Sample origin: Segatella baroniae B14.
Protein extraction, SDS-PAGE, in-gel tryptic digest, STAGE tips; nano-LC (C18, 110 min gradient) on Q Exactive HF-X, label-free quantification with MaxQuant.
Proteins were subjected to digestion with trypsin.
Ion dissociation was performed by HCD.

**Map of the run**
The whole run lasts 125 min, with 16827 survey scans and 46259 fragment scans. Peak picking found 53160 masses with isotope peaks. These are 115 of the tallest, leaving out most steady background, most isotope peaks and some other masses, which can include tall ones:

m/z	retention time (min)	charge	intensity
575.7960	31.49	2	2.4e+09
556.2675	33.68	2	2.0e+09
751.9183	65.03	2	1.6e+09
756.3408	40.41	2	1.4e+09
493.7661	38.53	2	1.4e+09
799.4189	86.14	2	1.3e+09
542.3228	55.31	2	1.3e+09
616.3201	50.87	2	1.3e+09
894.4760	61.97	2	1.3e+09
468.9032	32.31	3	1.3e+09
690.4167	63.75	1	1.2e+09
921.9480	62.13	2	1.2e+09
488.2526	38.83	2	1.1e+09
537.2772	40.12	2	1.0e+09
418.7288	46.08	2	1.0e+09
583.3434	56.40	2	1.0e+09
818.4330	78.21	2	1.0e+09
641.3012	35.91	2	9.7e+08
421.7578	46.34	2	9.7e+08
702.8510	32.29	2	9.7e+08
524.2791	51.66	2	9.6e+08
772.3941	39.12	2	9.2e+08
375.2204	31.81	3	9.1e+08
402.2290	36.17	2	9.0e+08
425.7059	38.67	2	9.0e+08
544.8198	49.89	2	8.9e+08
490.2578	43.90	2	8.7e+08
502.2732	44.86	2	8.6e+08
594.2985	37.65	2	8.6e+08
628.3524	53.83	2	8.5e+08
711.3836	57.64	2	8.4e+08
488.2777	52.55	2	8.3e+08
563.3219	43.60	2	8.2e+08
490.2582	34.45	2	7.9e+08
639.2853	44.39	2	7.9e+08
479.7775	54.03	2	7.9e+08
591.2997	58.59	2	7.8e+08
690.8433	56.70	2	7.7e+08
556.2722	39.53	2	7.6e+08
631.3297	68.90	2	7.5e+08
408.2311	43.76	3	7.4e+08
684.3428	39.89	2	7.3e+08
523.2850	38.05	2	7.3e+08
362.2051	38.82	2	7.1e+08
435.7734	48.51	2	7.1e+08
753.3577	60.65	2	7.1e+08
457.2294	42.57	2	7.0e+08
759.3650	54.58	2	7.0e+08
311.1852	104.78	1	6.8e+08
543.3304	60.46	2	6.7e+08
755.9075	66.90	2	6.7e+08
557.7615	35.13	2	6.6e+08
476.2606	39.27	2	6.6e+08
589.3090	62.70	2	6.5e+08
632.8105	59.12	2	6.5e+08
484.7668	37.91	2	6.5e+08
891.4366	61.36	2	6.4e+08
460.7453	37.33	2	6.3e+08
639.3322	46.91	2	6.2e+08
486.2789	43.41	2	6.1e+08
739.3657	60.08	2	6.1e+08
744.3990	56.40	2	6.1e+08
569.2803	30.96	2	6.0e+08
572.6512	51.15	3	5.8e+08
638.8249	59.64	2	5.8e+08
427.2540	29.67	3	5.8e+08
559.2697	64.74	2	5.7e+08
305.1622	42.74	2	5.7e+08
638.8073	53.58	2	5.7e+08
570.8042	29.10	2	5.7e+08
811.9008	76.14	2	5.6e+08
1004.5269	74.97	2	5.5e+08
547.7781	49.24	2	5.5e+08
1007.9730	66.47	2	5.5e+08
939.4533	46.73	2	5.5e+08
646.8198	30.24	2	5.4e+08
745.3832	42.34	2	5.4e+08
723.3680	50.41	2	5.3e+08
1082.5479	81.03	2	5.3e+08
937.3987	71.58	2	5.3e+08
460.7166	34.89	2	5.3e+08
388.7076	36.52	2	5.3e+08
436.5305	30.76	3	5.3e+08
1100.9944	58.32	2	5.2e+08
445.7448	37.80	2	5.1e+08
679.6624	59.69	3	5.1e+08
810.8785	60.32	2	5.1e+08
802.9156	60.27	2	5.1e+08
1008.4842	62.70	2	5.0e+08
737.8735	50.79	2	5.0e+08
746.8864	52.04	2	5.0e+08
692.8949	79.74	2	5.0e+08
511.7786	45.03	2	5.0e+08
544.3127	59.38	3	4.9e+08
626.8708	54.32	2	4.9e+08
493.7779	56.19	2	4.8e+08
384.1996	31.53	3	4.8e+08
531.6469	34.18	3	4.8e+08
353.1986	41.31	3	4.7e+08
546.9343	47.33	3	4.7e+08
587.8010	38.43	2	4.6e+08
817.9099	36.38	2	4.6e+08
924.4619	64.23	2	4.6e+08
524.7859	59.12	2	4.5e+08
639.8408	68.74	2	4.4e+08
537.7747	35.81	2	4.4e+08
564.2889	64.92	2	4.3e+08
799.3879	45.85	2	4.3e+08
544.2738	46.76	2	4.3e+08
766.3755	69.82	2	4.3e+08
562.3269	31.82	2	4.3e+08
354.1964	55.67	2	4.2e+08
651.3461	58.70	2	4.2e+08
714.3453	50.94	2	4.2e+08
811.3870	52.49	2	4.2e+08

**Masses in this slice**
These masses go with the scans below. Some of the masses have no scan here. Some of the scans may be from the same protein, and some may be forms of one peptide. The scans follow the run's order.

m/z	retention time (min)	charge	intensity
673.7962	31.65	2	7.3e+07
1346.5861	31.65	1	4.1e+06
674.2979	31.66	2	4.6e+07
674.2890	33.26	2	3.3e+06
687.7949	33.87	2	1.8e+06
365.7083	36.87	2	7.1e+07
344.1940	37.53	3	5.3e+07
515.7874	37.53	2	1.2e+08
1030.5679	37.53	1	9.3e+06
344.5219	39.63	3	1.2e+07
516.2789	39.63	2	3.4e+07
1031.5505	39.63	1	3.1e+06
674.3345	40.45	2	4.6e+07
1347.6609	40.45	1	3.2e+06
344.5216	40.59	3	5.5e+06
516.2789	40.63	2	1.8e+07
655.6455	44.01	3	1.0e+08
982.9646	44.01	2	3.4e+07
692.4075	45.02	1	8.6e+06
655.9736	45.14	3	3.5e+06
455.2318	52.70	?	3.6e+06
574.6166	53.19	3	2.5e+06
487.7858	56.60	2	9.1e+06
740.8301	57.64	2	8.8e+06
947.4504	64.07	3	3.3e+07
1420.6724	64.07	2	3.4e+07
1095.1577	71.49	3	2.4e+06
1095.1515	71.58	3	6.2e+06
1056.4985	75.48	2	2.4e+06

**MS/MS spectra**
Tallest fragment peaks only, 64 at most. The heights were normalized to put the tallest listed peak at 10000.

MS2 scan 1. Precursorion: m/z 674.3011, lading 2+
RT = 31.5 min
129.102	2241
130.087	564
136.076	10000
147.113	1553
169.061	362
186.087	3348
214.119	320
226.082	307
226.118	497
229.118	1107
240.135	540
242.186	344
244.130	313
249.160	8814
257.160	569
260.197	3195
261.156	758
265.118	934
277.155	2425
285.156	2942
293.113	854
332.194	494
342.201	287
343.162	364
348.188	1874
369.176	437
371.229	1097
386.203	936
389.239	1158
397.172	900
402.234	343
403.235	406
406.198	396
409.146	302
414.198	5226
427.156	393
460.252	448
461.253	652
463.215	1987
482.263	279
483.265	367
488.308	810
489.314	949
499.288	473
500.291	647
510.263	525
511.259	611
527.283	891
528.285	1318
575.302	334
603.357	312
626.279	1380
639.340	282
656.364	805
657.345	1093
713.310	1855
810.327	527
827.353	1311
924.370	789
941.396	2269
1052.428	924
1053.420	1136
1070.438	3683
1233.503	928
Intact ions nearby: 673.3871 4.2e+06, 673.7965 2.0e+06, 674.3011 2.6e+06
Identified fragments:
y1 +K	147.11
y2 +N	261.16
y3 +S	348.19
y4 +D	463.22
y5 +Y	626.28
y6 +S	713.31
y7 +N	827.35
y8 +N	941.40
y9 +E	1070.44
y10 +Y	1233.50
b2 +LY	277.16
b3 +E	406.20
y1-H2O	129.10
y1-NH3	130.09
y2-NH3	244.13
y7-NH3	810.33
y8-NH3	924.37
y9-H2O	1052.43
y9-NH3	1053.42
a2	249.16
int(YE-CO)	265.12
int(YE)	293.11
Y immonium	136.08
Shortlist:
1. LYENNSYDSNK isolated at M+1, 99%
Protein: Putative lipoprotein (PBR_1847, D8DUU4, Segatella baroniae)

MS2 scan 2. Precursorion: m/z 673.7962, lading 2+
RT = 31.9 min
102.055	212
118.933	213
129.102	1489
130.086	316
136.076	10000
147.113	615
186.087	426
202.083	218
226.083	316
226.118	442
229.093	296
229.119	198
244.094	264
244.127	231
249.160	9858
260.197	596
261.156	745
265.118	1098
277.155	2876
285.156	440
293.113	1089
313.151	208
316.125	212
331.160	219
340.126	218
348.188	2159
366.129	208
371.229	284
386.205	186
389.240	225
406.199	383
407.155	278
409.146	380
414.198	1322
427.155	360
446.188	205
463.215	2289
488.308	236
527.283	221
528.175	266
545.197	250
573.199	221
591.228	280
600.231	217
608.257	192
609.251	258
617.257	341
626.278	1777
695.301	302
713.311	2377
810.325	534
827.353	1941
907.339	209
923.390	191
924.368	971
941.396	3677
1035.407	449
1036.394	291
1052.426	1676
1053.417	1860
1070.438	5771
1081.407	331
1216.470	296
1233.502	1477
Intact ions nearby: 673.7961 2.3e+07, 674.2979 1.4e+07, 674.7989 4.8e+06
Identified fragments:
y1 +K	147.11
y2 +N	261.16
y3 +S	348.19
y4 +D	463.22
y5 +Y	626.28
y6 +S	713.31
y7 +N	827.35
y8 +N	941.40
y9 +E	1070.44
y10 +Y	1233.50
y10^2+	617.26
b2 +LY	277.16
b3 +E	406.20
y1-H2O	129.10
y1-NH3	130.09
y2-NH3	244.13
y3-NH3	331.16
y4-NH3	446.19
y5-NH3	609.25
y6-H2O	695.30
y7-NH3	810.33
y8-H2O	923.39
y8-NH3	924.37
y9-H2O	1052.43
y9-NH3	1053.42
y10-NH3	1216.47
a2	249.16
int(NS)	202.08
int(EN-H2O)	226.08
int(NN)	229.09
int(EN)	244.09
int(YE-CO)	265.12
int(YE)	293.11
int(NNS)	316.13
int(SYD)	366.13
int(YEN)	407.16
E immonium	102.06
Y immonium	136.08
Shortlist:
1. LYENNSYDSNK, 99%
Protein: Putative lipoprotein (PBR_1847, D8DUU4, Segatella baroniae)

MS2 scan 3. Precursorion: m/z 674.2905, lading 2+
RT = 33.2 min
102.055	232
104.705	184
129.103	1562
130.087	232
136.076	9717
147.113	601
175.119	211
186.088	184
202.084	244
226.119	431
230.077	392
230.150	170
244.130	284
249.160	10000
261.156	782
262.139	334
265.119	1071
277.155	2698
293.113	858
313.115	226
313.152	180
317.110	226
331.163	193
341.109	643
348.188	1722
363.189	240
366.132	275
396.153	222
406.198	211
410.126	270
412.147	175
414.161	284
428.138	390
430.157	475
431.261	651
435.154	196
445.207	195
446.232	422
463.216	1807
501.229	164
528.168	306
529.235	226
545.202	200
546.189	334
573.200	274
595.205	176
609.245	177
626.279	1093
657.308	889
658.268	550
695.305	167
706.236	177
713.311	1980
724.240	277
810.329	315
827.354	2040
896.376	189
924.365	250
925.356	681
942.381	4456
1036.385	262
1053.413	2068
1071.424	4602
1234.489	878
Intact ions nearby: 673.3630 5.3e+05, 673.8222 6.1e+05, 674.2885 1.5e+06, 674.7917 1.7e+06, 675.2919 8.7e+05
Compared with scan 2, this peptide measures about 0.99 Da heavier. Recurring here: that scan's b3, y1, y2, y3, y4, y5, y6 and y7. Moved by the same mass: that scan's y8 to 942.38, y9 to 1071.42, y10 to 1234.49.
Identified fragments:
y1 +K	147.11
y2 +N	261.16
y3 +S	348.19
y4 +D	463.22
y5 +Y	626.28
y6 +S	713.31
y7 +N	827.35
y8 +N[+0.9840]	942.38
y9 +E	1071.42
y10 +Y	1234.49
b2 +LY	277.16
b3 +E	406.20
y1-H2O	129.10
y1-NH3	130.09
y2-NH3	244.13
y3-NH3	331.16
y4-H2O	445.21
y6-H2O	695.31
y7-NH3	810.33
y8-H2O	924.37
y8-NH3	925.36
y9-H2O	1053.41
a2	249.16
int(NS)	202.08
int(N[+0.9840]N)	230.08
int(YE-CO)	265.12
int(YE)	293.11
int(N[+0.9840]NS)	317.11
int(SYD)	366.13
E immonium	102.06
Y immonium	136.08
Shortlist:
1. LYEN[+0.9840]NSYDSNK, 98%
Protein: Putative lipoprotein (PBR_1847, D8DUU4, Segatella baroniae)

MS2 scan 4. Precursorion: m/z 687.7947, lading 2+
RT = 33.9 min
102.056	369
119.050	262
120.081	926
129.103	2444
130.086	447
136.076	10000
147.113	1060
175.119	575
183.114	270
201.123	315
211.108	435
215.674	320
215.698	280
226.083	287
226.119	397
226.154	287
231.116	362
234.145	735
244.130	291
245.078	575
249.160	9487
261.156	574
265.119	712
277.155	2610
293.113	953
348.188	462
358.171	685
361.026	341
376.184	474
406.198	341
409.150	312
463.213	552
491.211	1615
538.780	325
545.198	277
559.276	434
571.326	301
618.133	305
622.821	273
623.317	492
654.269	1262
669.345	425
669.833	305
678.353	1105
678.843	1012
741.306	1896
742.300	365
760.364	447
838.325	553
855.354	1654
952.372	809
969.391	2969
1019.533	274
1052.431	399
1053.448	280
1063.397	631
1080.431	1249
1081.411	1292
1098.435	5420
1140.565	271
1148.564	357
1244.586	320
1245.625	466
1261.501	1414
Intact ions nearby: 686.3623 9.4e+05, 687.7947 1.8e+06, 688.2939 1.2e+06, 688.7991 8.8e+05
Against scan 2, the neutral mass is about 28.00 Da heavier. Shared peaks include scan 2's b2, b3, y1 and y2. Shifted by that mass: that scan's y3 to 376.18, y4 to 491.21, y5 to 654.27, y6 to 741.31, y7 to 855.35.
Identified fragments:
y1 +K	147.11
y2 +N	261.16
y3 +S[+27.9949]	376.18
y4 +D	491.21
y5 +Y	654.27
y6 +S	741.31
y7 +N	855.35
y8 +N	969.39
y9 +E	1098.44
y10 +Y	1261.50
b2 +LY	277.16
b3 +E	406.20
y1-H2O	129.10
y1-NH3	130.09
y2-NH3	244.13
y3-H2O	358.17
y7-NH3	838.33
y8-NH3	952.37
y9-H2O	1080.43
y9-NH3	1081.41
a2	249.16
int(YE-CO)	265.12
int(YE)	293.11
E immonium	102.06
Y immonium	136.08
Shortlist:
1. LYENNSYDS[+27.9949]NK, 90%
Protein: Putative lipoprotein (PBR_1847, D8DUU4, Segatella baroniae)

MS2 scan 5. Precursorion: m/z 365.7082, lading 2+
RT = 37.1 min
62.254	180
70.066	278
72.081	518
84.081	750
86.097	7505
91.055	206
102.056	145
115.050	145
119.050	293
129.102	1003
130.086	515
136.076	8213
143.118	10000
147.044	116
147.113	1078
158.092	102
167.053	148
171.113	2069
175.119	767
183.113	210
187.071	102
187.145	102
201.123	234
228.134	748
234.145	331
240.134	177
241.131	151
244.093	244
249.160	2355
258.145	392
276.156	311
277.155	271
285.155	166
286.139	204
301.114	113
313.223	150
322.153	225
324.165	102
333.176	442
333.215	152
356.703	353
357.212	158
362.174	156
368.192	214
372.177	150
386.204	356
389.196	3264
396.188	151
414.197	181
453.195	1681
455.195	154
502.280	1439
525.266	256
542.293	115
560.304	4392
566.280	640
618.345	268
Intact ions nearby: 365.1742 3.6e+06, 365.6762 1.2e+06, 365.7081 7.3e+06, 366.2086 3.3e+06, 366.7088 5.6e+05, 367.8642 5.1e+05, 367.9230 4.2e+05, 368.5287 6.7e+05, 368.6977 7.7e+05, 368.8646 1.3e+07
Identified fragments:
y1 +K	147.11
y2 +E	276.16
y3 +G	333.18
y6 +GLG	560.30
b2 +GL	171.11
b3 +G	228.13
y1-H2O	129.10
y1-NH3	130.09
y2-H2O	258.15
y6-H2O	542.29
a2	143.12
p-H2O^2+	356.70
int(GG)	115.05
int(GE)	187.07
int(GGE)	244.09
int(GLGG)	285.16
K-NH3 immonium	84.08
L/I immonium	86.10
E immonium	102.06
Shortlist:
1. GLGLGGEK, 65%
Protein: Putative lipoprotein (PBR_1847, D8DUU4, Segatella baroniae), if the peptide is right

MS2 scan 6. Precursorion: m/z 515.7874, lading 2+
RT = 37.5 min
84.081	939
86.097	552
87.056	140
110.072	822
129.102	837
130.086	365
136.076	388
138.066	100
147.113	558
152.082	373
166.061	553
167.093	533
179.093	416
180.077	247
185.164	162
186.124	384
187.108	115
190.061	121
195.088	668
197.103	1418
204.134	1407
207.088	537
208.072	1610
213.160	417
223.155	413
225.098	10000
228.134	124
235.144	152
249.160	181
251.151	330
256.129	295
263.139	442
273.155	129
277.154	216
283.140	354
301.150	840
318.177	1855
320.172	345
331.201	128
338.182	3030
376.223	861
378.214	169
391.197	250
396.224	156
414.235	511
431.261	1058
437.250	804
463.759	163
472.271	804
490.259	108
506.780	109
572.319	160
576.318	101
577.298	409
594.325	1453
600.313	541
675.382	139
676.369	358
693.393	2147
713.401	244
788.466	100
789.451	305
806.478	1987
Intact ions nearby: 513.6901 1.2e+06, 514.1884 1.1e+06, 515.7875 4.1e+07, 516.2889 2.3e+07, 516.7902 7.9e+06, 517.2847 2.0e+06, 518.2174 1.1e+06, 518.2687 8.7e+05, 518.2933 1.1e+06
Identified fragments:
y1 +K	147.11
y2 +G	204.13
y3 +N	318.18
y4 +L	431.26
y5 +Y	594.33
y6 +V	693.39
y7 +I	806.48
y8^2+ +H	472.27
b2 +SH	225.10
b3 +I	338.18
b4 +V	437.25
b5 +Y	600.31
b6 +L	713.40
y1-H2O	129.10
y1-NH3	130.09
y2-H2O	186.12
y2-NH3	187.11
y3-NH3	301.15
y4-NH3	414.24
y5-NH3	577.30
y6-NH3	676.37
y7-NH3	789.45
y8-NH3^2+	463.76
b2-H2O	207.09
b3-H2O	320.17
a2	197.10
a5	572.32
p-H2O^2+	506.78
int(IV-CO)	185.16
int(IV)	213.16
int(HI-CO)	223.16
int(LN)	228.13
int(VY-CO)	235.14
int(YL-CO)	249.16
int(HI)	251.15
int(VY)	263.14
int(YL)	277.15
int(IVY)	376.22
int(YLN)	391.20
K-NH3 immonium	84.08
L/I immonium	86.10
N immonium	87.06
H immonium	110.07
Y immonium	136.08
Shortlist:
1. SHIVYLNGK, 99%
Protein: Putative lipoprotein (PBR_1847, D8DUU4, Segatella baroniae)

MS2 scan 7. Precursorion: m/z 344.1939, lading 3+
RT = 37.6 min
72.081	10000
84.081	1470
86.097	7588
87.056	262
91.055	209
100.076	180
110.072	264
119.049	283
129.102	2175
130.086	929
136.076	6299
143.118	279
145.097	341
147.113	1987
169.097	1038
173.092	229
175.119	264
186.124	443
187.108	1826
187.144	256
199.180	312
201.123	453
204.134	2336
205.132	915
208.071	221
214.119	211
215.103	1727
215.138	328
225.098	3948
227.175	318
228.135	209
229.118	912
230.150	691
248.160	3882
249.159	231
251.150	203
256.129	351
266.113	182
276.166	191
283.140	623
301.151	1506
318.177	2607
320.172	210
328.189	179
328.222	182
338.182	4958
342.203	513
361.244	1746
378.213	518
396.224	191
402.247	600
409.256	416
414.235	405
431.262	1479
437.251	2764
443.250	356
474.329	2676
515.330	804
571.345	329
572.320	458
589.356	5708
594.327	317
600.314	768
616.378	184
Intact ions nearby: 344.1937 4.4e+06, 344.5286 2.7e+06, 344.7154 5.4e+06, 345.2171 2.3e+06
The same neutral mass as scan 6, at another charge and at about the same time. Shared peaks include scan 6's b3, b4, b5, y1, y2, y3, y4 and y5.
Identified fragments:
y1 +K	147.11
y2 +G	204.13
y3 +N	318.18
y4 +L	431.26
y5 +Y	594.33
b2 +SH	225.10
b3 +I	338.18
b4 +V	437.25
b5 +Y	600.31
y1-H2O	129.10
y1-NH3	130.09
y2-H2O	186.12
y2-NH3	187.11
y3-NH3	301.15
y4-NH3	414.24
b3-H2O	320.17
a4	409.26
a5	572.32
int(LN)	228.14
int(HI)	251.15
V immonium	72.08
K-NH3 immonium	84.08
L/I immonium	86.10
N immonium	87.06
H immonium	110.07
Y immonium	136.08
Shortlist:
1. SHIVYLNGK, 99%
Protein: Putative lipoprotein (PBR_1847, D8DUU4, Segatella baroniae)

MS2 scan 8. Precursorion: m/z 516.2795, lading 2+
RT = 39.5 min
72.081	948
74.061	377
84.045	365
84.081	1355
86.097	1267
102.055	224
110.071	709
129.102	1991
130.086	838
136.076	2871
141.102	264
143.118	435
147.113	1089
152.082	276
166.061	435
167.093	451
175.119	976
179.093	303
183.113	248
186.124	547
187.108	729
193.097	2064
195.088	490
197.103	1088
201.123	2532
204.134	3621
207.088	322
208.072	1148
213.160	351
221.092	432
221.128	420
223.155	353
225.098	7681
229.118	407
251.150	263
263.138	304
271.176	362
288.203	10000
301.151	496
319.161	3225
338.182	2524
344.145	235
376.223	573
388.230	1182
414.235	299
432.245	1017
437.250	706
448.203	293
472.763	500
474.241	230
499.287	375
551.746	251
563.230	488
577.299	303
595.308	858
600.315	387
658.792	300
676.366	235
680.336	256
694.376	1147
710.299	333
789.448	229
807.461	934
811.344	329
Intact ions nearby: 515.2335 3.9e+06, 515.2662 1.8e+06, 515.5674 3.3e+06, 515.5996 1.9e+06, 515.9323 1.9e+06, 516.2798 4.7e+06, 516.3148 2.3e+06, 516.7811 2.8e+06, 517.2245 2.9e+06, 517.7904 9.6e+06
Against scan 6, this peptide measures about 0.98 Da heavier. Shared peaks include scan 6's b2, b3, b4, b5, y1 and y2. Shifted by that mass: scan 6's y3 to 319.16, y4 to 432.25, y5 to 595.31, y6 to 694.38, y7 to 807.46.
Identified fragments:
y1 +K	147.11
y2 +G	204.13
y3 +N[+0.9840]	319.16
y4 +L	432.25
y5 +Y	595.31
y6 +V	694.38
y7 +I	807.46
y8^2+ +H	472.76
b2 +SH	225.10
b3 +I	338.18
b4 +V	437.25
b5 +Y	600.32
y1-H2O	129.10
y1-NH3	130.09
y2-H2O	186.12
y2-NH3	187.11
y3-H2O	301.15
y4-H2O	414.24
b2-H2O	207.09
a2	197.10
int(LN[+0.9840]-CO)	201.12
int(IV)	213.16
int(HI-CO)	223.16
int(LN[+0.9840])	229.12
int(HI)	251.15
int(VY)	263.14
int(IVY)	376.22
V immonium	72.08
K-NH3 immonium	84.08
L/I immonium	86.10
H immonium	110.07
Y immonium	136.08
Shortlist:
1. SHIVYLN[+0.9840]GK, 99%
Protein: Putative lipoprotein (PBR_1847, D8DUU4, Segatella baroniae)

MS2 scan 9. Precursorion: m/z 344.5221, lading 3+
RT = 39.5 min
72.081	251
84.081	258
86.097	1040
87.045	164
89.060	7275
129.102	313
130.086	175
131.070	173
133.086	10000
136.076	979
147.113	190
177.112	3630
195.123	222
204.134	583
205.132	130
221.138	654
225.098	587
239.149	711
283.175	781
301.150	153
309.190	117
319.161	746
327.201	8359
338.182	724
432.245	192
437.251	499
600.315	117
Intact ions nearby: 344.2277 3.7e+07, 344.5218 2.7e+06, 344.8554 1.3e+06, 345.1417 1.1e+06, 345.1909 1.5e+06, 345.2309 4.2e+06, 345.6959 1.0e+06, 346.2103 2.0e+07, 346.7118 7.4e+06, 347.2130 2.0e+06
Same neutral mass as scan 8, at another charge and at about the same time. Recurring here: scan 8's b2, b3, b4, b5, y1, y2, y3 and y4.
Identified fragments:
y1 +K	147.11
y2 +G	204.13
y3 +N[+0.9840]	319.16
y4 +L	432.25
b2 +SH	225.10
b3 +I	338.18
b4 +V	437.25
b5 +Y	600.32
y1-H2O	129.10
y1-NH3	130.09
y3-H2O	301.15
V immonium	72.08
K-NH3 immonium	84.08
L/I immonium	86.10
Y immonium	136.08
Shortlist:
1. SHIVYLN[+0.9840]GK, 98%
Protein: Putative lipoprotein (PBR_1847, D8DUU4, Segatella baroniae)

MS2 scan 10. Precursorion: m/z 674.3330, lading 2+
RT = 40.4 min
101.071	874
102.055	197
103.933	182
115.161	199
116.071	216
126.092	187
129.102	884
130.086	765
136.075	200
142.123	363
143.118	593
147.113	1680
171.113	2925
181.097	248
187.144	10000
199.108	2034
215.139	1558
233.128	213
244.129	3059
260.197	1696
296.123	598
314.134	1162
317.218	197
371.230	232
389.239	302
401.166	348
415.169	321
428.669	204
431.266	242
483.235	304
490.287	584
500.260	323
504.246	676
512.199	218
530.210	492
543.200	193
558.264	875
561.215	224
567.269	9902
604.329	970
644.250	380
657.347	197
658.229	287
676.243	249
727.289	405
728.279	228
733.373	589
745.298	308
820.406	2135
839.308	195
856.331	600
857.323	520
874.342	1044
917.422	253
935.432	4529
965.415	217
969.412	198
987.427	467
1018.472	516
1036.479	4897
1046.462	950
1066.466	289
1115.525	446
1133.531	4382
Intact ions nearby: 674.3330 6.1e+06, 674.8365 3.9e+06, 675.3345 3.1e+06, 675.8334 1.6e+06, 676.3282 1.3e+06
Identified fragments:
y1 +K	147.11
y2 +I	260.20
y3 +E	389.24
y4 +T	490.29
y5 +N	604.33
y6 +E	733.37
y7 +S	820.41
y8 +D	935.43
y9 +T	1036.48
y10 +P	1133.53
y10^2+	567.27
b2 +TL	215.14
y1-H2O	129.10
y1-NH3	130.09
y3-H2O	371.23
y8-H2O	917.42
y9-H2O	1018.47
y10-H2O	1115.53
y10-H2O^2+	558.26
a2	187.14
int(PT-CO)	171.11
int(PT-H2O)	181.10
int(PT)	199.11
int(PTD-H2O)	296.12
int(PTD)	314.13
int(PTDS)	401.17
int(PTDSE)	530.21
int(PTDSEN)	644.25
E immonium	102.06
Shortlist:
1. TLPTDSENTEIK, 99%
Protein: Putative lipoprotein (PBR_1847, D8DUU4, Segatella baroniae)

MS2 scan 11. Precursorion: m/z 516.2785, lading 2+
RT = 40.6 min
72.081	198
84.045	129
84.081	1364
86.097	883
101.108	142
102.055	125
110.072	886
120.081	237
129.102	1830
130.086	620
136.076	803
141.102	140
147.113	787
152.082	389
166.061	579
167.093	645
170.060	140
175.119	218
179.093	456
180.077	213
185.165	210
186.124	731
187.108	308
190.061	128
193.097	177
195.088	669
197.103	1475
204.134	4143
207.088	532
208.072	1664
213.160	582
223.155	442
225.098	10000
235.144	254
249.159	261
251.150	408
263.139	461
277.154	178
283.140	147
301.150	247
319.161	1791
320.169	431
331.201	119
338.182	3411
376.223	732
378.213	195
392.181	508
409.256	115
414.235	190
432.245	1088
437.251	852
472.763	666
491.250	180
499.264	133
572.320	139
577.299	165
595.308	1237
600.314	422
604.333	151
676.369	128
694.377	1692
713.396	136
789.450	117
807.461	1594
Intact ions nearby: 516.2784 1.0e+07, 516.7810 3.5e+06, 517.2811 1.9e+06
The same precursor as scan 8. The peaks in common include scan 8's y1, y2, y3, y4, y5, y6, y7 and y8^2+.
Identified fragments:
y1 +K	147.11
y2 +G	204.13
y3 +N[+0.9840]	319.16
y4 +L	432.25
y5 +Y	595.31
y6 +V	694.38
y7 +I	807.46
y8^2+ +H	472.76
b2 +SH	225.10
b3 +I	338.18
b4 +V	437.25
b5 +Y	600.31
b6 +L	713.40
y1-H2O	129.10
y1-NH3	130.09
y2-H2O	186.12
y2-NH3	187.11
y3-H2O	301.15
y4-H2O	414.24
b2-H2O	207.09
b3-H2O	320.17
a2	197.10
a4	409.26
a5	572.32
int(IV-CO)	185.17
int(IV)	213.16
int(HI-CO)	223.16
int(VY-CO)	235.14
int(YL-CO)	249.16
int(HI)	251.15
int(VY)	263.14
int(YL)	277.15
int(IVY)	376.22
int(YLN[+0.9840])	392.18
int(VYLN[+0.9840])	491.25
V immonium	72.08
K-NH3 immonium	84.08
L/I immonium	86.10
K immonium	101.11
H immonium	110.07
Y immonium	136.08
Shortlist:
1. SHIVYLN[+0.9840]GK, 99%
Protein: Putative lipoprotein (PBR_1847, D8DUU4, Segatella baroniae)

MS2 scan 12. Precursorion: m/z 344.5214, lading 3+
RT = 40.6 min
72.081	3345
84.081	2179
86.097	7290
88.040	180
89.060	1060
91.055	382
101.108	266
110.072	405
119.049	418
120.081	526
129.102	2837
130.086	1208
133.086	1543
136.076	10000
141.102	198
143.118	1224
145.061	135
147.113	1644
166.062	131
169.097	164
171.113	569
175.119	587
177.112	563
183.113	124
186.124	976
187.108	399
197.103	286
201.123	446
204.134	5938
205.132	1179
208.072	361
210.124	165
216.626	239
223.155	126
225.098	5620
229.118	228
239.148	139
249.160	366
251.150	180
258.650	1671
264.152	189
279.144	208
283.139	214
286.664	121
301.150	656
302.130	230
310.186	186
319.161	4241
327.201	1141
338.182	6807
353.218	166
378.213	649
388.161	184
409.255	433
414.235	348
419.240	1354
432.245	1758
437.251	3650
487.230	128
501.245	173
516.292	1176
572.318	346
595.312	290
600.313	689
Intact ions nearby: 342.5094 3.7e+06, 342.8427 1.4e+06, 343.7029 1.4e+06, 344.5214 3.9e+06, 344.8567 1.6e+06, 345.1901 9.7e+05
The same neutral mass as scan 11, in a different charge state and at about the same time. The peaks in common include that scan's b3, b4, b5, y1, y2, y3, y4 and y5.
Identified fragments:
y1 +K	147.11
y2 +G	204.13
y3 +N[+0.9840]	319.16
y4 +L	432.25
y4^2+	216.63
y5 +Y	595.31
b2 +SH	225.10
b3 +I	338.18
b4 +V	437.25
b5 +Y	600.31
y1-H2O	129.10
y1-NH3	130.09
y2-H2O	186.12
y2-NH3	187.11
y3-H2O	301.15
y4-H2O	414.24
b4-H2O	419.24
b4-H2O^2+	210.12
a2	197.10
a3	310.19
a4	409.26
a5	572.32
int(LN[+0.9840]-CO)	201.12
int(HI-CO)	223.16
int(LN[+0.9840])	229.12
int(HI)	251.15
V immonium	72.08
K-NH3 immonium	84.08
L/I immonium	86.10
K immonium	101.11
H immonium	110.07
Y immonium	136.08
Shortlist:
1. SHIVYLN[+0.9840]GK, 99%
Protein: Putative lipoprotein (PBR_1847, D8DUU4, Segatella baroniae)

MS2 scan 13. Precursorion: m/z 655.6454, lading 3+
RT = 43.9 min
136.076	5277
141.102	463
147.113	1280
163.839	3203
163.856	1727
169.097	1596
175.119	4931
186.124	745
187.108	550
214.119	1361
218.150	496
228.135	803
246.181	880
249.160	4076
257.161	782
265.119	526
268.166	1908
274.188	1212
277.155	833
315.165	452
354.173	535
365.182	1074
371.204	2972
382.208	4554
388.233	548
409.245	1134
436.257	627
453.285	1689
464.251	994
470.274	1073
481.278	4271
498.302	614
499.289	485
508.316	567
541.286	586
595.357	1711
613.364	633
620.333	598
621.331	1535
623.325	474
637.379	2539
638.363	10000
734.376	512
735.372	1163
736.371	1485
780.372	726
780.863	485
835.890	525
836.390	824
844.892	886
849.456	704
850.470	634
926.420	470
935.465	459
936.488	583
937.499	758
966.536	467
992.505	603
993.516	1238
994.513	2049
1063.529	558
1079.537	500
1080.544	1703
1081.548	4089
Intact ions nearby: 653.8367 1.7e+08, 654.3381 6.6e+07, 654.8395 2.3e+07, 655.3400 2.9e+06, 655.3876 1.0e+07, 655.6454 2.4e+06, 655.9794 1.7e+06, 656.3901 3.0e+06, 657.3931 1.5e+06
Against scan 2, the neutral mass is about 618.34 Da heavier. Recurring here: scan 2's b2 and y1. Shifted by that mass, divided by the ion's charge: scan 2's y3 to 966.54 (y8 here), y4 to 1081.55 (y9 here), y10^2+ to 926.42 (y15^2+ here).
Identified fragments:
y1 +K	147.11
y2 +V	246.18
y3 +Y	409.25
y4 +V	508.32
y8	966.54
y9 +D	1081.55
y9^2+	541.29
y13^2+	780.37
y14^2+ +E	844.89
y15^2+ +Y	926.42
b2 +LY	277.16
y5-NH3	620.33
y9-H2O	1063.53
y14-H2O^2+	835.89
y14-NH3^2+	836.39
a2	249.16
Y immonium	136.08
Shortlist:
1. LYENNSYDSNKEVYVK, 99%
Protein: Putative lipoprotein (PBR_1847, D8DUU4, Segatella baroniae)

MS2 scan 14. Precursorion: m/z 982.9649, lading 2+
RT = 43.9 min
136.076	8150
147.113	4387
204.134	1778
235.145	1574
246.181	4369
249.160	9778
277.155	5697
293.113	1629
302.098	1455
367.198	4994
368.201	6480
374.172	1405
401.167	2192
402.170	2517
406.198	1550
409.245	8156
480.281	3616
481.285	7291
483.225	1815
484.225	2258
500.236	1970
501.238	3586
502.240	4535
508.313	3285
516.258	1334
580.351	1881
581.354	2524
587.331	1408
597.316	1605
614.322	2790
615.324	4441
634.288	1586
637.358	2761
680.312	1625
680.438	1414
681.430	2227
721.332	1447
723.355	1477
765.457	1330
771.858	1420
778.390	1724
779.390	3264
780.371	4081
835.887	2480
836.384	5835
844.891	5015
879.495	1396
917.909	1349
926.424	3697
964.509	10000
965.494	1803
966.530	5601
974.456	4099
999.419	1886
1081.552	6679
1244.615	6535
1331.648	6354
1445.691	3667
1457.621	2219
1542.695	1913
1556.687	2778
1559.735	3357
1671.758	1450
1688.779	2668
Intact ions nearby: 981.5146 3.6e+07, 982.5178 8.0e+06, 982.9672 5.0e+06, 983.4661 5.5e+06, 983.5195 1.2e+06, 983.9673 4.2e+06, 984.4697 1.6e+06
Same neutral mass as scan 13, at another charge and at about the same time. Recurring here: that scan's y2, y3, y4, y8, y9, y13^2+, y14^2+ and y15^2+.
Identified fragments:
y1 +K	147.11
y2 +V	246.18
y3 +Y	409.25
y4 +V	508.31
y5 +E	637.36
y6 +K	765.46
y7 +N	879.50
y8 +S	966.53
y9 +D	1081.55
y10 +Y	1244.62
y11 +S	1331.65
y12 +N	1445.69
y12^2+	723.36
y13 +N	1559.74
y13^2+	780.37
y14 +E	1688.78
y14^2+	844.89
y15^2+ +Y	926.42
b2 +LY	277.16
b3 +E	406.20
b5 +NN	634.29
b12	1457.62
b13 +V	1556.69
y13-NH3	1542.70
y13-NH3^2+	771.86
y14-NH3	1671.76
y14-H2O^2+	835.89
y14-NH3^2+	836.38
y15-NH3^2+	917.91
a2	249.16
p-NH3^2+	974.46
int(YE)	293.11
Y immonium	136.08
Shortlist:
1. LYENNSYDSNKEVYVK, 99%
Protein: Putative lipoprotein (PBR_1847, D8DUU4, Segatella baroniae)

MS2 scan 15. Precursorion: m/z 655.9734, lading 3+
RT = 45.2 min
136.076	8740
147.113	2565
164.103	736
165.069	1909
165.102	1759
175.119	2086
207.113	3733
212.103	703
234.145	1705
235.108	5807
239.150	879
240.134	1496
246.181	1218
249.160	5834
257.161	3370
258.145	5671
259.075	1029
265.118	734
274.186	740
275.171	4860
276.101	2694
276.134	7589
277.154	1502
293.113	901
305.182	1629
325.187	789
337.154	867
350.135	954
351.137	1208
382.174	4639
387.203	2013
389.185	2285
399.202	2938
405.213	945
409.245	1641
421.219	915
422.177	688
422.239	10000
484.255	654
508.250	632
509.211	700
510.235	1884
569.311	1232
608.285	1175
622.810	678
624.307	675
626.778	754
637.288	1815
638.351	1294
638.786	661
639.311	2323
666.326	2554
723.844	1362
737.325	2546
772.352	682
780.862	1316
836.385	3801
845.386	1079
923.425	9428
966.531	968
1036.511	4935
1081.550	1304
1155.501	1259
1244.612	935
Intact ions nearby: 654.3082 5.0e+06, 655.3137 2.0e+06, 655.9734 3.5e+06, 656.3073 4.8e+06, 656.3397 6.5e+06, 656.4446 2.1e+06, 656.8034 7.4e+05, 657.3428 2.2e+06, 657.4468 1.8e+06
Compared with scan 14, this peptide measures about 0.98 Da heavier. Recurring here: that scan's b2, y1, y2, y3, y8, y9 and y10. Moved by the same mass, divided by the ion's charge: scan 14's y12^2+ to 723.84, y13^2+ to 780.86, y14^2+ to 845.39.
Identified fragments:
y1 +K	147.11
y2 +V	246.18
y3 +Y	409.25
y8	966.53
y9 +D	1081.55
y10 +Y	1244.61
y10^2+	622.81
y11^2+ +S	666.33
y12^2+ +N[+0.9840]	723.84
y13^2+ +N	780.86
y14^2+ +E	845.39
b2 +LY	277.15
y13-NH3^2+	772.35
y14-H2O^2+	836.39
a2	249.16
Y immonium	136.08
Shortlist:
1. LYENN[+0.9840]SYDSNKEVYVK, 90%
2. LYEN[+0.9840]NSYDSNKEVYVK, 10%
The doubt is over which residue is modified.
Protein: Putative lipoprotein (PBR_1847, D8DUU4, Segatella baroniae)

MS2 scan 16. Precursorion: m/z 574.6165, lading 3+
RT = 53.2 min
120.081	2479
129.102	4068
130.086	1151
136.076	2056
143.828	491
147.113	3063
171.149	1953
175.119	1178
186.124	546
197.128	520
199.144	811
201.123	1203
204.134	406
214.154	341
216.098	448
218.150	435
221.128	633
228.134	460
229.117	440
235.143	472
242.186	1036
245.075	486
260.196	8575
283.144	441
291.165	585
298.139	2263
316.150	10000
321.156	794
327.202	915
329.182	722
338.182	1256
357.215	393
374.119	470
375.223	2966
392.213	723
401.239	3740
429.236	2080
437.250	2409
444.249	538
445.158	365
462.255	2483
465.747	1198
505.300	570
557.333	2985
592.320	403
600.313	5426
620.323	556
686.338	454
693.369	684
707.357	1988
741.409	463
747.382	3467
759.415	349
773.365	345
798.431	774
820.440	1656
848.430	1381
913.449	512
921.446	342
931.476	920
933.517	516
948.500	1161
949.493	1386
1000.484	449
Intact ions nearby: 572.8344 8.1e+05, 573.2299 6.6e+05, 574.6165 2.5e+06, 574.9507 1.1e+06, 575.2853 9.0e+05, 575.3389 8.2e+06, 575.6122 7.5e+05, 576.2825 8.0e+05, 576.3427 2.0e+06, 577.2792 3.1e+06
Identified fragments:
y1 +R	175.12
y2 +Y	338.18
y3 +V	437.25
y4 +Y	600.31
y5 +F	747.38
y6 +T	848.43
b2 +IK	242.19
b3 +D	357.22
b6 +EEA	686.34
b7 +S	773.37
y2-NH3	321.16
int(DEE)	374.12
int(DEEA)	445.16
F immonium	120.08
Y immonium	136.08
Shortlist:
1. IKDEEASTTFYVYR, 99%
Protein: Putative lipoprotein (PBR_1847, D8DUU4, Segatella baroniae)

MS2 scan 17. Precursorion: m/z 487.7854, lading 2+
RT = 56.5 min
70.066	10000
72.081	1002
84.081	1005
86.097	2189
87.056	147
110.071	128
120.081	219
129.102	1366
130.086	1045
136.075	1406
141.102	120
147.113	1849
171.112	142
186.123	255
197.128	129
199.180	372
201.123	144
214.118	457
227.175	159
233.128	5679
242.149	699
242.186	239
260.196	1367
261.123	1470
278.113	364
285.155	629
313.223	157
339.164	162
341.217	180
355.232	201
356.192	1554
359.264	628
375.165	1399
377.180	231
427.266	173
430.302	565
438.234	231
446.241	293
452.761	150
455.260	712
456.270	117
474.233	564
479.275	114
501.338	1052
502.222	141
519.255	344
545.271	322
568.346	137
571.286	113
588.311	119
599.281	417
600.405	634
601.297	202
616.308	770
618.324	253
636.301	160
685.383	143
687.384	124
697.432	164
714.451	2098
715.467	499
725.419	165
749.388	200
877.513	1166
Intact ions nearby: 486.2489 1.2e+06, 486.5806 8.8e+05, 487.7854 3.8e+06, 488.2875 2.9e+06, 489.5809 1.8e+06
Identified fragments:
y1 +K	147.11
y2 +L	260.20
y3 +V	359.26
y4 +A	430.30
y5 +A	501.34
y6 +V	600.41
y7 +N	714.45
y8 +Y	877.51
b2 +PY	261.12
b3 +N	375.17
b4 +V	474.23
b5 +A	545.27
b6 +A	616.31
y1-H2O	129.10
y1-NH3	130.09
y2-H2O	242.19
b6-NH3	599.28
a2	233.13
a4	446.24
a6	588.31
p-NH3^2+	479.28
int(VA)	171.11
int(NV-CO)	186.12
int(NV)	214.12
int(VAA)	242.15
int(YN)	278.11
int(NVA)	285.16
int(VAAV)	341.22
int(AAVL)	355.23
int(NVAA)	356.19
int(YNV)	377.18
P immonium	70.07
V immonium	72.08
K-NH3 immonium	84.08
L/I immonium	86.10
N immonium	87.06
Y immonium	136.08
Shortlist:
1. PYNVAAVLK, 99%
Protein: Putative lipoprotein (PBR_1847, D8DUU4, Segatella baroniae)

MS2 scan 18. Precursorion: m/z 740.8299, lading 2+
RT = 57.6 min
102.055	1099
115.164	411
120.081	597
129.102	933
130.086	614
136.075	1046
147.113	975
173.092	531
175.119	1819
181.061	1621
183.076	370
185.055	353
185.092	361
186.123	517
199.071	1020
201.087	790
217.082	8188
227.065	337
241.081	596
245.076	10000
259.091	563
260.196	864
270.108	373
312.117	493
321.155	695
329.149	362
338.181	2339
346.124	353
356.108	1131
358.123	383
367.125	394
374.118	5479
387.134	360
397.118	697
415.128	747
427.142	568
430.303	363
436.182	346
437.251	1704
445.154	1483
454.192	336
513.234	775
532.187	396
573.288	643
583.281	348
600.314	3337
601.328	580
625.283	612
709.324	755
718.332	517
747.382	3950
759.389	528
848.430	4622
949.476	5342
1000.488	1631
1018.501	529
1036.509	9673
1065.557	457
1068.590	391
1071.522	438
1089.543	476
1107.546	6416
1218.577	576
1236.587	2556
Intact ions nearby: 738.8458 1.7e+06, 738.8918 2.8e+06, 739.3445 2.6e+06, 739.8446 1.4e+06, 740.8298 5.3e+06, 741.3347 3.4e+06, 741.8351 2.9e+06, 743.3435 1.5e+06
Relative to scan 16, this peptide measures about 241.18 Da lighter. Recurring here: that scan's y1, y2, y3, y4, y5 and y6. Moved by the same mass: scan 16's b6 to 445.15 (b4 here), b7 to 532.19 (b5 here).
Identified fragments:
y1 +R	175.12
y2 +Y	338.18
y3 +V	437.25
y4 +Y	600.31
y5 +F	747.38
y6 +T	848.43
y7 +T	949.48
y8 +S	1036.51
y9 +A	1107.55
y10 +E	1236.59
b2 +DE	245.08
b3 +E	374.12
b4 +A	445.15
b5 +S	532.19
y2-NH3	321.16
y4-NH3	583.28
y8-H2O	1018.50
y9-H2O	1089.54
y10-H2O	1218.58
b2-H2O	227.07
b3-H2O	356.11
b4-H2O	427.14
a2	217.08
a3	346.12
int(EA-CO)	173.09
int(EA-H2O)	183.08
int(EA)	201.09
int(EE-H2O)	241.08
int(EE)	259.09
int(TTFY)	513.23
E immonium	102.06
F immonium	120.08
Y immonium	136.08
Shortlist:
1. DEEASTTFYVYR, 99%
Protein: Putative lipoprotein (PBR_1847, D8DUU4, Segatella baroniae)

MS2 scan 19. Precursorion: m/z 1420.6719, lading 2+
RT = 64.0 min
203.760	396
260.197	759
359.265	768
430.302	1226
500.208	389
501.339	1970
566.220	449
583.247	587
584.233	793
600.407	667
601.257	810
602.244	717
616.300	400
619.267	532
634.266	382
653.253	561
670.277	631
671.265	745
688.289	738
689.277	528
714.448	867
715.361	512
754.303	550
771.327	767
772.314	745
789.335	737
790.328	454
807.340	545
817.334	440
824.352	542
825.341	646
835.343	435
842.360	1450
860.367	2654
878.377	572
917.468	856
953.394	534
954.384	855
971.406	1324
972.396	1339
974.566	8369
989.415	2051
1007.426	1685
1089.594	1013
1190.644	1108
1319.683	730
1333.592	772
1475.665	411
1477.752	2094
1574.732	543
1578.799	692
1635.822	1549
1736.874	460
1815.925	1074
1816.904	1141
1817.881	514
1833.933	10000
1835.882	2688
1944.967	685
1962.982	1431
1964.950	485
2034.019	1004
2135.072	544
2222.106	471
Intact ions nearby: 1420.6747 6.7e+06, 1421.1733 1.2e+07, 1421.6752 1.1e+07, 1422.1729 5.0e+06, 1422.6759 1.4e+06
Compared with scan 17, this peptide measures about 1865.77 Da heavier. Recurring here: that scan's y2, y3, y4, y5, y6 and y7.
Identified fragments:
y2 +LK	260.20
y3 +V	359.27
y4 +A	430.30
y5 +A	501.34
y6 +V	600.41
y7 +N	714.45
y9 +PY	974.57
y10 +D	1089.59
y11 +T	1190.64
y12 +E	1319.68
y14 +GT	1477.75
y15 +T	1578.80
y16 +G	1635.82
y17 +T	1736.87
y18 +P	1833.93
y18^2+	917.47
y20 +AE	2034.02
b7	619.27
b9 +ST	807.34
b10 +A	878.38
b11 +E	1007.43
y18-H2O	1815.93
y18-NH3	1816.90
y19-H2O	1944.97
b6-H2O	500.21
b7-H2O	601.26
b7-NH3	602.24
b8-H2O	688.29
b8-NH3	689.28
b9-H2O	789.34
b9-NH3	790.33
b10-H2O	860.37
b11-H2O	989.42
Shortlist:
1. TASNSGTSTAEPTGTGTETDPYNVAAVLK, 99%
Protein: Putative lipoprotein (PBR_1847, D8DUU4, Segatella baroniae)

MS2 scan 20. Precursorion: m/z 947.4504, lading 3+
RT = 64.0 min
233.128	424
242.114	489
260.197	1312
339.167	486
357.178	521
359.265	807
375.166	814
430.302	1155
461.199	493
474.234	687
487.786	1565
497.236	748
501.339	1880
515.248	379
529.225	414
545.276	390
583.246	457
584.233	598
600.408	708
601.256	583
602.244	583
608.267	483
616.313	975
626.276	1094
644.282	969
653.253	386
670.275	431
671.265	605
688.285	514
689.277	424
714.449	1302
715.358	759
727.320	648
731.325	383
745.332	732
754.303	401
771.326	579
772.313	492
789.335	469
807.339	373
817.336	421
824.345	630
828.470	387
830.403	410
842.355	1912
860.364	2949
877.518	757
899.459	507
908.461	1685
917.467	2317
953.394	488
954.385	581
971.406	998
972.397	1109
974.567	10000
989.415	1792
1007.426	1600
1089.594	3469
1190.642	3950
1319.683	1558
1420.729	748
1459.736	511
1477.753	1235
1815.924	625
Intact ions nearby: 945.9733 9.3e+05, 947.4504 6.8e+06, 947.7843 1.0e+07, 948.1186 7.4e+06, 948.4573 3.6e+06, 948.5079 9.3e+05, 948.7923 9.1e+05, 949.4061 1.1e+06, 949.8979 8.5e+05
Same neutral mass as scan 19, at another charge and at about the same time. The peaks in common include scan 19's y6, y7, y9, y10, y11, y12, y14 and y18^2+.
Identified fragments:
y2 +LK	260.20
y3 +V	359.27
y4 +A	430.30
y5 +A	501.34
y6 +V	600.41
y7 +N	714.45
y8 +Y	877.52
y9 +P	974.57
y9^2+	487.79
y10 +D	1089.59
y11 +T	1190.64
y12 +E	1319.68
y13 +T	1420.73
y14 +G	1477.75
y18^2+	917.47
b5	461.20
b11	1007.43
y14-H2O	1459.74
y18-H2O	1815.92
y18-H2O^2+	908.46
b3-H2O	242.11
b7-H2O	601.26
b7-NH3	602.24
b8-H2O	688.29
b8-NH3	689.28
b9-H2O	789.34
b11-H2O	989.42
int(PTGT)	357.18
int(PYN)	375.17
int(PYNV)	474.23
int(PTGTGT)	515.25
int(PYNVAA)	616.31
Shortlist:
1. TASNSGTSTAEPTGTGTETDPYNVAAVLK, 99%
Protein: Putative lipoprotein (PBR_1847, D8DUU4, Segatella baroniae)

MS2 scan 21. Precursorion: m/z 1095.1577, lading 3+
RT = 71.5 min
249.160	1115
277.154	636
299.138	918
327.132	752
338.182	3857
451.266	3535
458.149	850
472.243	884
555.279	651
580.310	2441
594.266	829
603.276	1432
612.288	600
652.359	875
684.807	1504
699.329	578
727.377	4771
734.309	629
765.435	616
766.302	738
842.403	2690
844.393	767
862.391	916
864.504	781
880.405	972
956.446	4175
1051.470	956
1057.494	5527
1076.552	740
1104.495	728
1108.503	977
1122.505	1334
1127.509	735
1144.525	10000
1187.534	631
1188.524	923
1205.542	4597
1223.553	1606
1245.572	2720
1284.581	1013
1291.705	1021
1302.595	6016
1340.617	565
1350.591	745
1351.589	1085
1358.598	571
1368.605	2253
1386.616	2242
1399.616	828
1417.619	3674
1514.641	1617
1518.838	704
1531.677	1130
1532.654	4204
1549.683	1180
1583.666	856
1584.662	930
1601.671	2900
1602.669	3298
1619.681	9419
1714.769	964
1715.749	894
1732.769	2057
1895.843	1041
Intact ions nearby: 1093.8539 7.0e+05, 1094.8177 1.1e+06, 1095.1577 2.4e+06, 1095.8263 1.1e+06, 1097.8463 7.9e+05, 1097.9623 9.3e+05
Identified fragments:
y2 +YR	338.18
y3 +I	451.27
y4 +E	580.31
y5 +F	727.38
y6 +D	842.40
y7 +N	956.45
y8 +T	1057.49
y9 +S	1144.53
y10 +T	1245.57
y11 +G	1302.60
y12 +D	1417.62
y13 +D	1532.65
y14 +S	1619.68
y15 +I	1732.77
y16 +Y	1895.84
b5	472.24
b9	880.41
b11 +GN	1051.47
b12 +A	1122.51
b13 +T	1223.55
b14 +Y	1386.62
b15 +Y	1549.68
y9-NH3	1127.51
y11-H2O	1284.58
y12-H2O	1399.62
y13-H2O	1514.64
y14-H2O	1601.67
y14-NH3	1602.67
y15-H2O	1714.77
y15-NH3	1715.75
b6-H2O	555.28
b8-H2O	699.33
b9-H2O	862.39
b12-H2O	1104.50
b13-H2O	1205.54
b14-H2O	1368.61
b15-H2O	1531.68
int(YI-CO)	249.16
int(YI)	277.15
int(YY-CO)	299.14
int(YY)	327.13
Shortlist:
1. VGSIDTGSYGNATYYISDDGTSTNDFEIYR isolated at M+2, 99%
Protein: Putative lipoprotein (PBR_1847, D8DUU4, Segatella baroniae)

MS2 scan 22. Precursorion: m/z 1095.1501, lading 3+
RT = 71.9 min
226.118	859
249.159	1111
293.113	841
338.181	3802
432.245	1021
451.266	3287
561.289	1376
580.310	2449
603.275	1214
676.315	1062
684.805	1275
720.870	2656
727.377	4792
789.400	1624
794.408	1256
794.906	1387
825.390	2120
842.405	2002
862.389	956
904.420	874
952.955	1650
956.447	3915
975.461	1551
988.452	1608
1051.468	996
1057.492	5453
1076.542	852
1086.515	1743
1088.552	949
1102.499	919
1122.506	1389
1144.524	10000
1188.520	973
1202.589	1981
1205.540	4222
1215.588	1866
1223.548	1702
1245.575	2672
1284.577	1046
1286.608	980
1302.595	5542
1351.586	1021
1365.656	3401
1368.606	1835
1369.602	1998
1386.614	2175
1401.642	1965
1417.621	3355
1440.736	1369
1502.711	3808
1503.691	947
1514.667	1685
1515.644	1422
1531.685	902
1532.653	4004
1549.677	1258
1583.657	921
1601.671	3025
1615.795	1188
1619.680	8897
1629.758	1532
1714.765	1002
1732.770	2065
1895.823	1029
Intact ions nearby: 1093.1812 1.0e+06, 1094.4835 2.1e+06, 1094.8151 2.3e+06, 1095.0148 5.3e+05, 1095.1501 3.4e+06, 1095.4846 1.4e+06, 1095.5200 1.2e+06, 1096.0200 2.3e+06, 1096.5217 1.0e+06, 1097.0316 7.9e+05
Identified fragments:
y2 +YR	338.18
y3 +I	451.27
y4 +E	580.31
y5 +F	727.38
y6 +D	842.41
y7 +N	956.45
y8 +T	1057.49
y9 +S	1144.52
y10 +T	1245.58
y11 +G	1302.60
y12 +D	1417.62
y13 +D	1532.65
y14 +S	1619.68
y15 +I	1732.77
y16 +Y	1895.82
b11	1051.47
b12 +A	1122.51
b13 +T	1223.55
b14 +Y	1386.61
b15 +Y	1549.68
y11-H2O	1284.58
y14-H2O	1601.67
y15-H2O	1714.77
b3-H2O	226.12
b9-H2O	862.39
b13-H2O	1205.54
b14-H2O	1368.61
b14-H2O isotope	1369.60
Shortlist:
1. VGSIDTGSYGNATYYISDDGTSTNDFEIYR isolated at M+2, 99%
Protein: Putative lipoprotein (PBR_1847, D8DUU4, Segatella baroniae)

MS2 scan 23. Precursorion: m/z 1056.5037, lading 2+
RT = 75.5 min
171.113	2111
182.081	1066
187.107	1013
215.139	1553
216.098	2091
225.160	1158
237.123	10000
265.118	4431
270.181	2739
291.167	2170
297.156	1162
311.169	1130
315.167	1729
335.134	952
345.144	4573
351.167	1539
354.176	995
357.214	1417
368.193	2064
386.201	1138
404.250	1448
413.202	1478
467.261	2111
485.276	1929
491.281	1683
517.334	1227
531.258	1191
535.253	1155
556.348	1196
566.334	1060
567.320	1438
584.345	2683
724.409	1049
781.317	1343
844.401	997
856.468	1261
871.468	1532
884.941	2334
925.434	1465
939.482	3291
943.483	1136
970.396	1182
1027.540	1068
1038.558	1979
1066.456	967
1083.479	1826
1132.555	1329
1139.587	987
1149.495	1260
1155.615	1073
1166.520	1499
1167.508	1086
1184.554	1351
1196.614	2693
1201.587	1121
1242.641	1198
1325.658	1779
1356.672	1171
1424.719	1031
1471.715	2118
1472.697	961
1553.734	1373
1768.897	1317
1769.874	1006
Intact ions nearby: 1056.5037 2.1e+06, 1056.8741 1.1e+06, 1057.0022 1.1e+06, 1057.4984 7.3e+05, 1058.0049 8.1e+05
Identified fragments:
y1 +Y	182.08
y2 +Y	345.14
b2 +GI	171.11
b3 +V	270.18
b4 +S	357.21
b5 +Q	485.28
b6 +V	584.35
b11	1132.56
b15	1553.73
b5-H2O	467.26
b6-H2O	566.33
b6-NH3	567.32
b8-H2O	724.41
b9-H2O	871.47
b12-H2O	1201.59
a6	556.35
int(VSQ-H2O)	297.16
int(VSQ)	315.17
int(YGN)	335.13
int(QVGT)	386.20
Shortlist:
1. GIVSQVGTFNESYGNITYY, 99%
Protein: Putative lipoprotein (PBR_1847, D8DUU4, Segatella baroniae)

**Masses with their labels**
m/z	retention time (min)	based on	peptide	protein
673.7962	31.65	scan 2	LYENNSYDSNK	Putative lipoprotein (D8DUU4)
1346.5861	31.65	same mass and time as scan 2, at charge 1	LYENNSYDSNK	Putative lipoprotein (D8DUU4)
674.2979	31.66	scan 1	LYENNSYDSNK isolated at M+1	Putative lipoprotein (D8DUU4)
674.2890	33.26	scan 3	LYEN[+0.9840]NSYDSNK	Putative lipoprotein (D8DUU4)
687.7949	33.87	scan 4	LYENNSYDS[+27.9949]NK	Putative lipoprotein (D8DUU4)
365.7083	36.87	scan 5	GLGLGGEK (uncertain)	Putative lipoprotein (D8DUU4), if the peptide is right
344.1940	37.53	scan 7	SHIVYLNGK	Putative lipoprotein (D8DUU4)
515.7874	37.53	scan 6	SHIVYLNGK	Putative lipoprotein (D8DUU4)
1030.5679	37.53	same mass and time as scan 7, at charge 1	SHIVYLNGK	Putative lipoprotein (D8DUU4)
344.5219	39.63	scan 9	SHIVYLN[+0.9840]GK	Putative lipoprotein (D8DUU4)
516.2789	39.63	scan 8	SHIVYLN[+0.9840]GK	Putative lipoprotein (D8DUU4)
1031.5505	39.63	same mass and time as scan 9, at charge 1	SHIVYLN[+0.9840]GK	Putative lipoprotein (D8DUU4)
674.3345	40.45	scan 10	TLPTDSENTEIK	Putative lipoprotein (D8DUU4)
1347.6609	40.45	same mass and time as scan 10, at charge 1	TLPTDSENTEIK	Putative lipoprotein (D8DUU4)
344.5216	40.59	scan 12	SHIVYLN[+0.9840]GK	Putative lipoprotein (D8DUU4)
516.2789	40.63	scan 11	SHIVYLN[+0.9840]GK	Putative lipoprotein (D8DUU4)
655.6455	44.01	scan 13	LYENNSYDSNKEVYVK	Putative lipoprotein (D8DUU4)
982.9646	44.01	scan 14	LYENNSYDSNKEVYVK	Putative lipoprotein (D8DUU4)
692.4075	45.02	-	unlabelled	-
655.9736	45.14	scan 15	LYENN[+0.9840]SYDSNKEVYVK (site uncertain)	Putative lipoprotein (D8DUU4)
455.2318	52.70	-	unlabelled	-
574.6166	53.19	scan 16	IKDEEASTTFYVYR	Putative lipoprotein (D8DUU4)
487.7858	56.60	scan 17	PYNVAAVLK	Putative lipoprotein (D8DUU4)
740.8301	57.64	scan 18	DEEASTTFYVYR	Putative lipoprotein (D8DUU4)
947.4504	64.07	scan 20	TASNSGTSTAEPTGTGTETDPYNVAAVLK	Putative lipoprotein (D8DUU4)
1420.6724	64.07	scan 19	TASNSGTSTAEPTGTGTETDPYNVAAVLK	Putative lipoprotein (D8DUU4)
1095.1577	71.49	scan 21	VGSIDTGSYGNATYYISDDGTSTNDFEIYR isolated at M+2	Putative lipoprotein (D8DUU4)
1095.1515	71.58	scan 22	VGSIDTGSYGNATYYISDDGTSTNDFEIYR isolated at M+2	Putative lipoprotein (D8DUU4)
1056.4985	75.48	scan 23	GIVSQVGTFNESYGNITYY	Putative lipoprotein (D8DUU4)

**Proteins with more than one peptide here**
- Scans 1, 2, 3, 4, 6, 7, 8, 9, 10, 11, 12, 13, 14, 15, 16, 17, 18, 19, 20, 21, 22 and 23: 10 peptides of Putative lipoprotein (PBR_1847, D8DUU4, Segatella baroniae). These scans cover residues 29-40, 76-108, 149-202 and 208-237 of its 438 residues. Scan 5 may belong here too.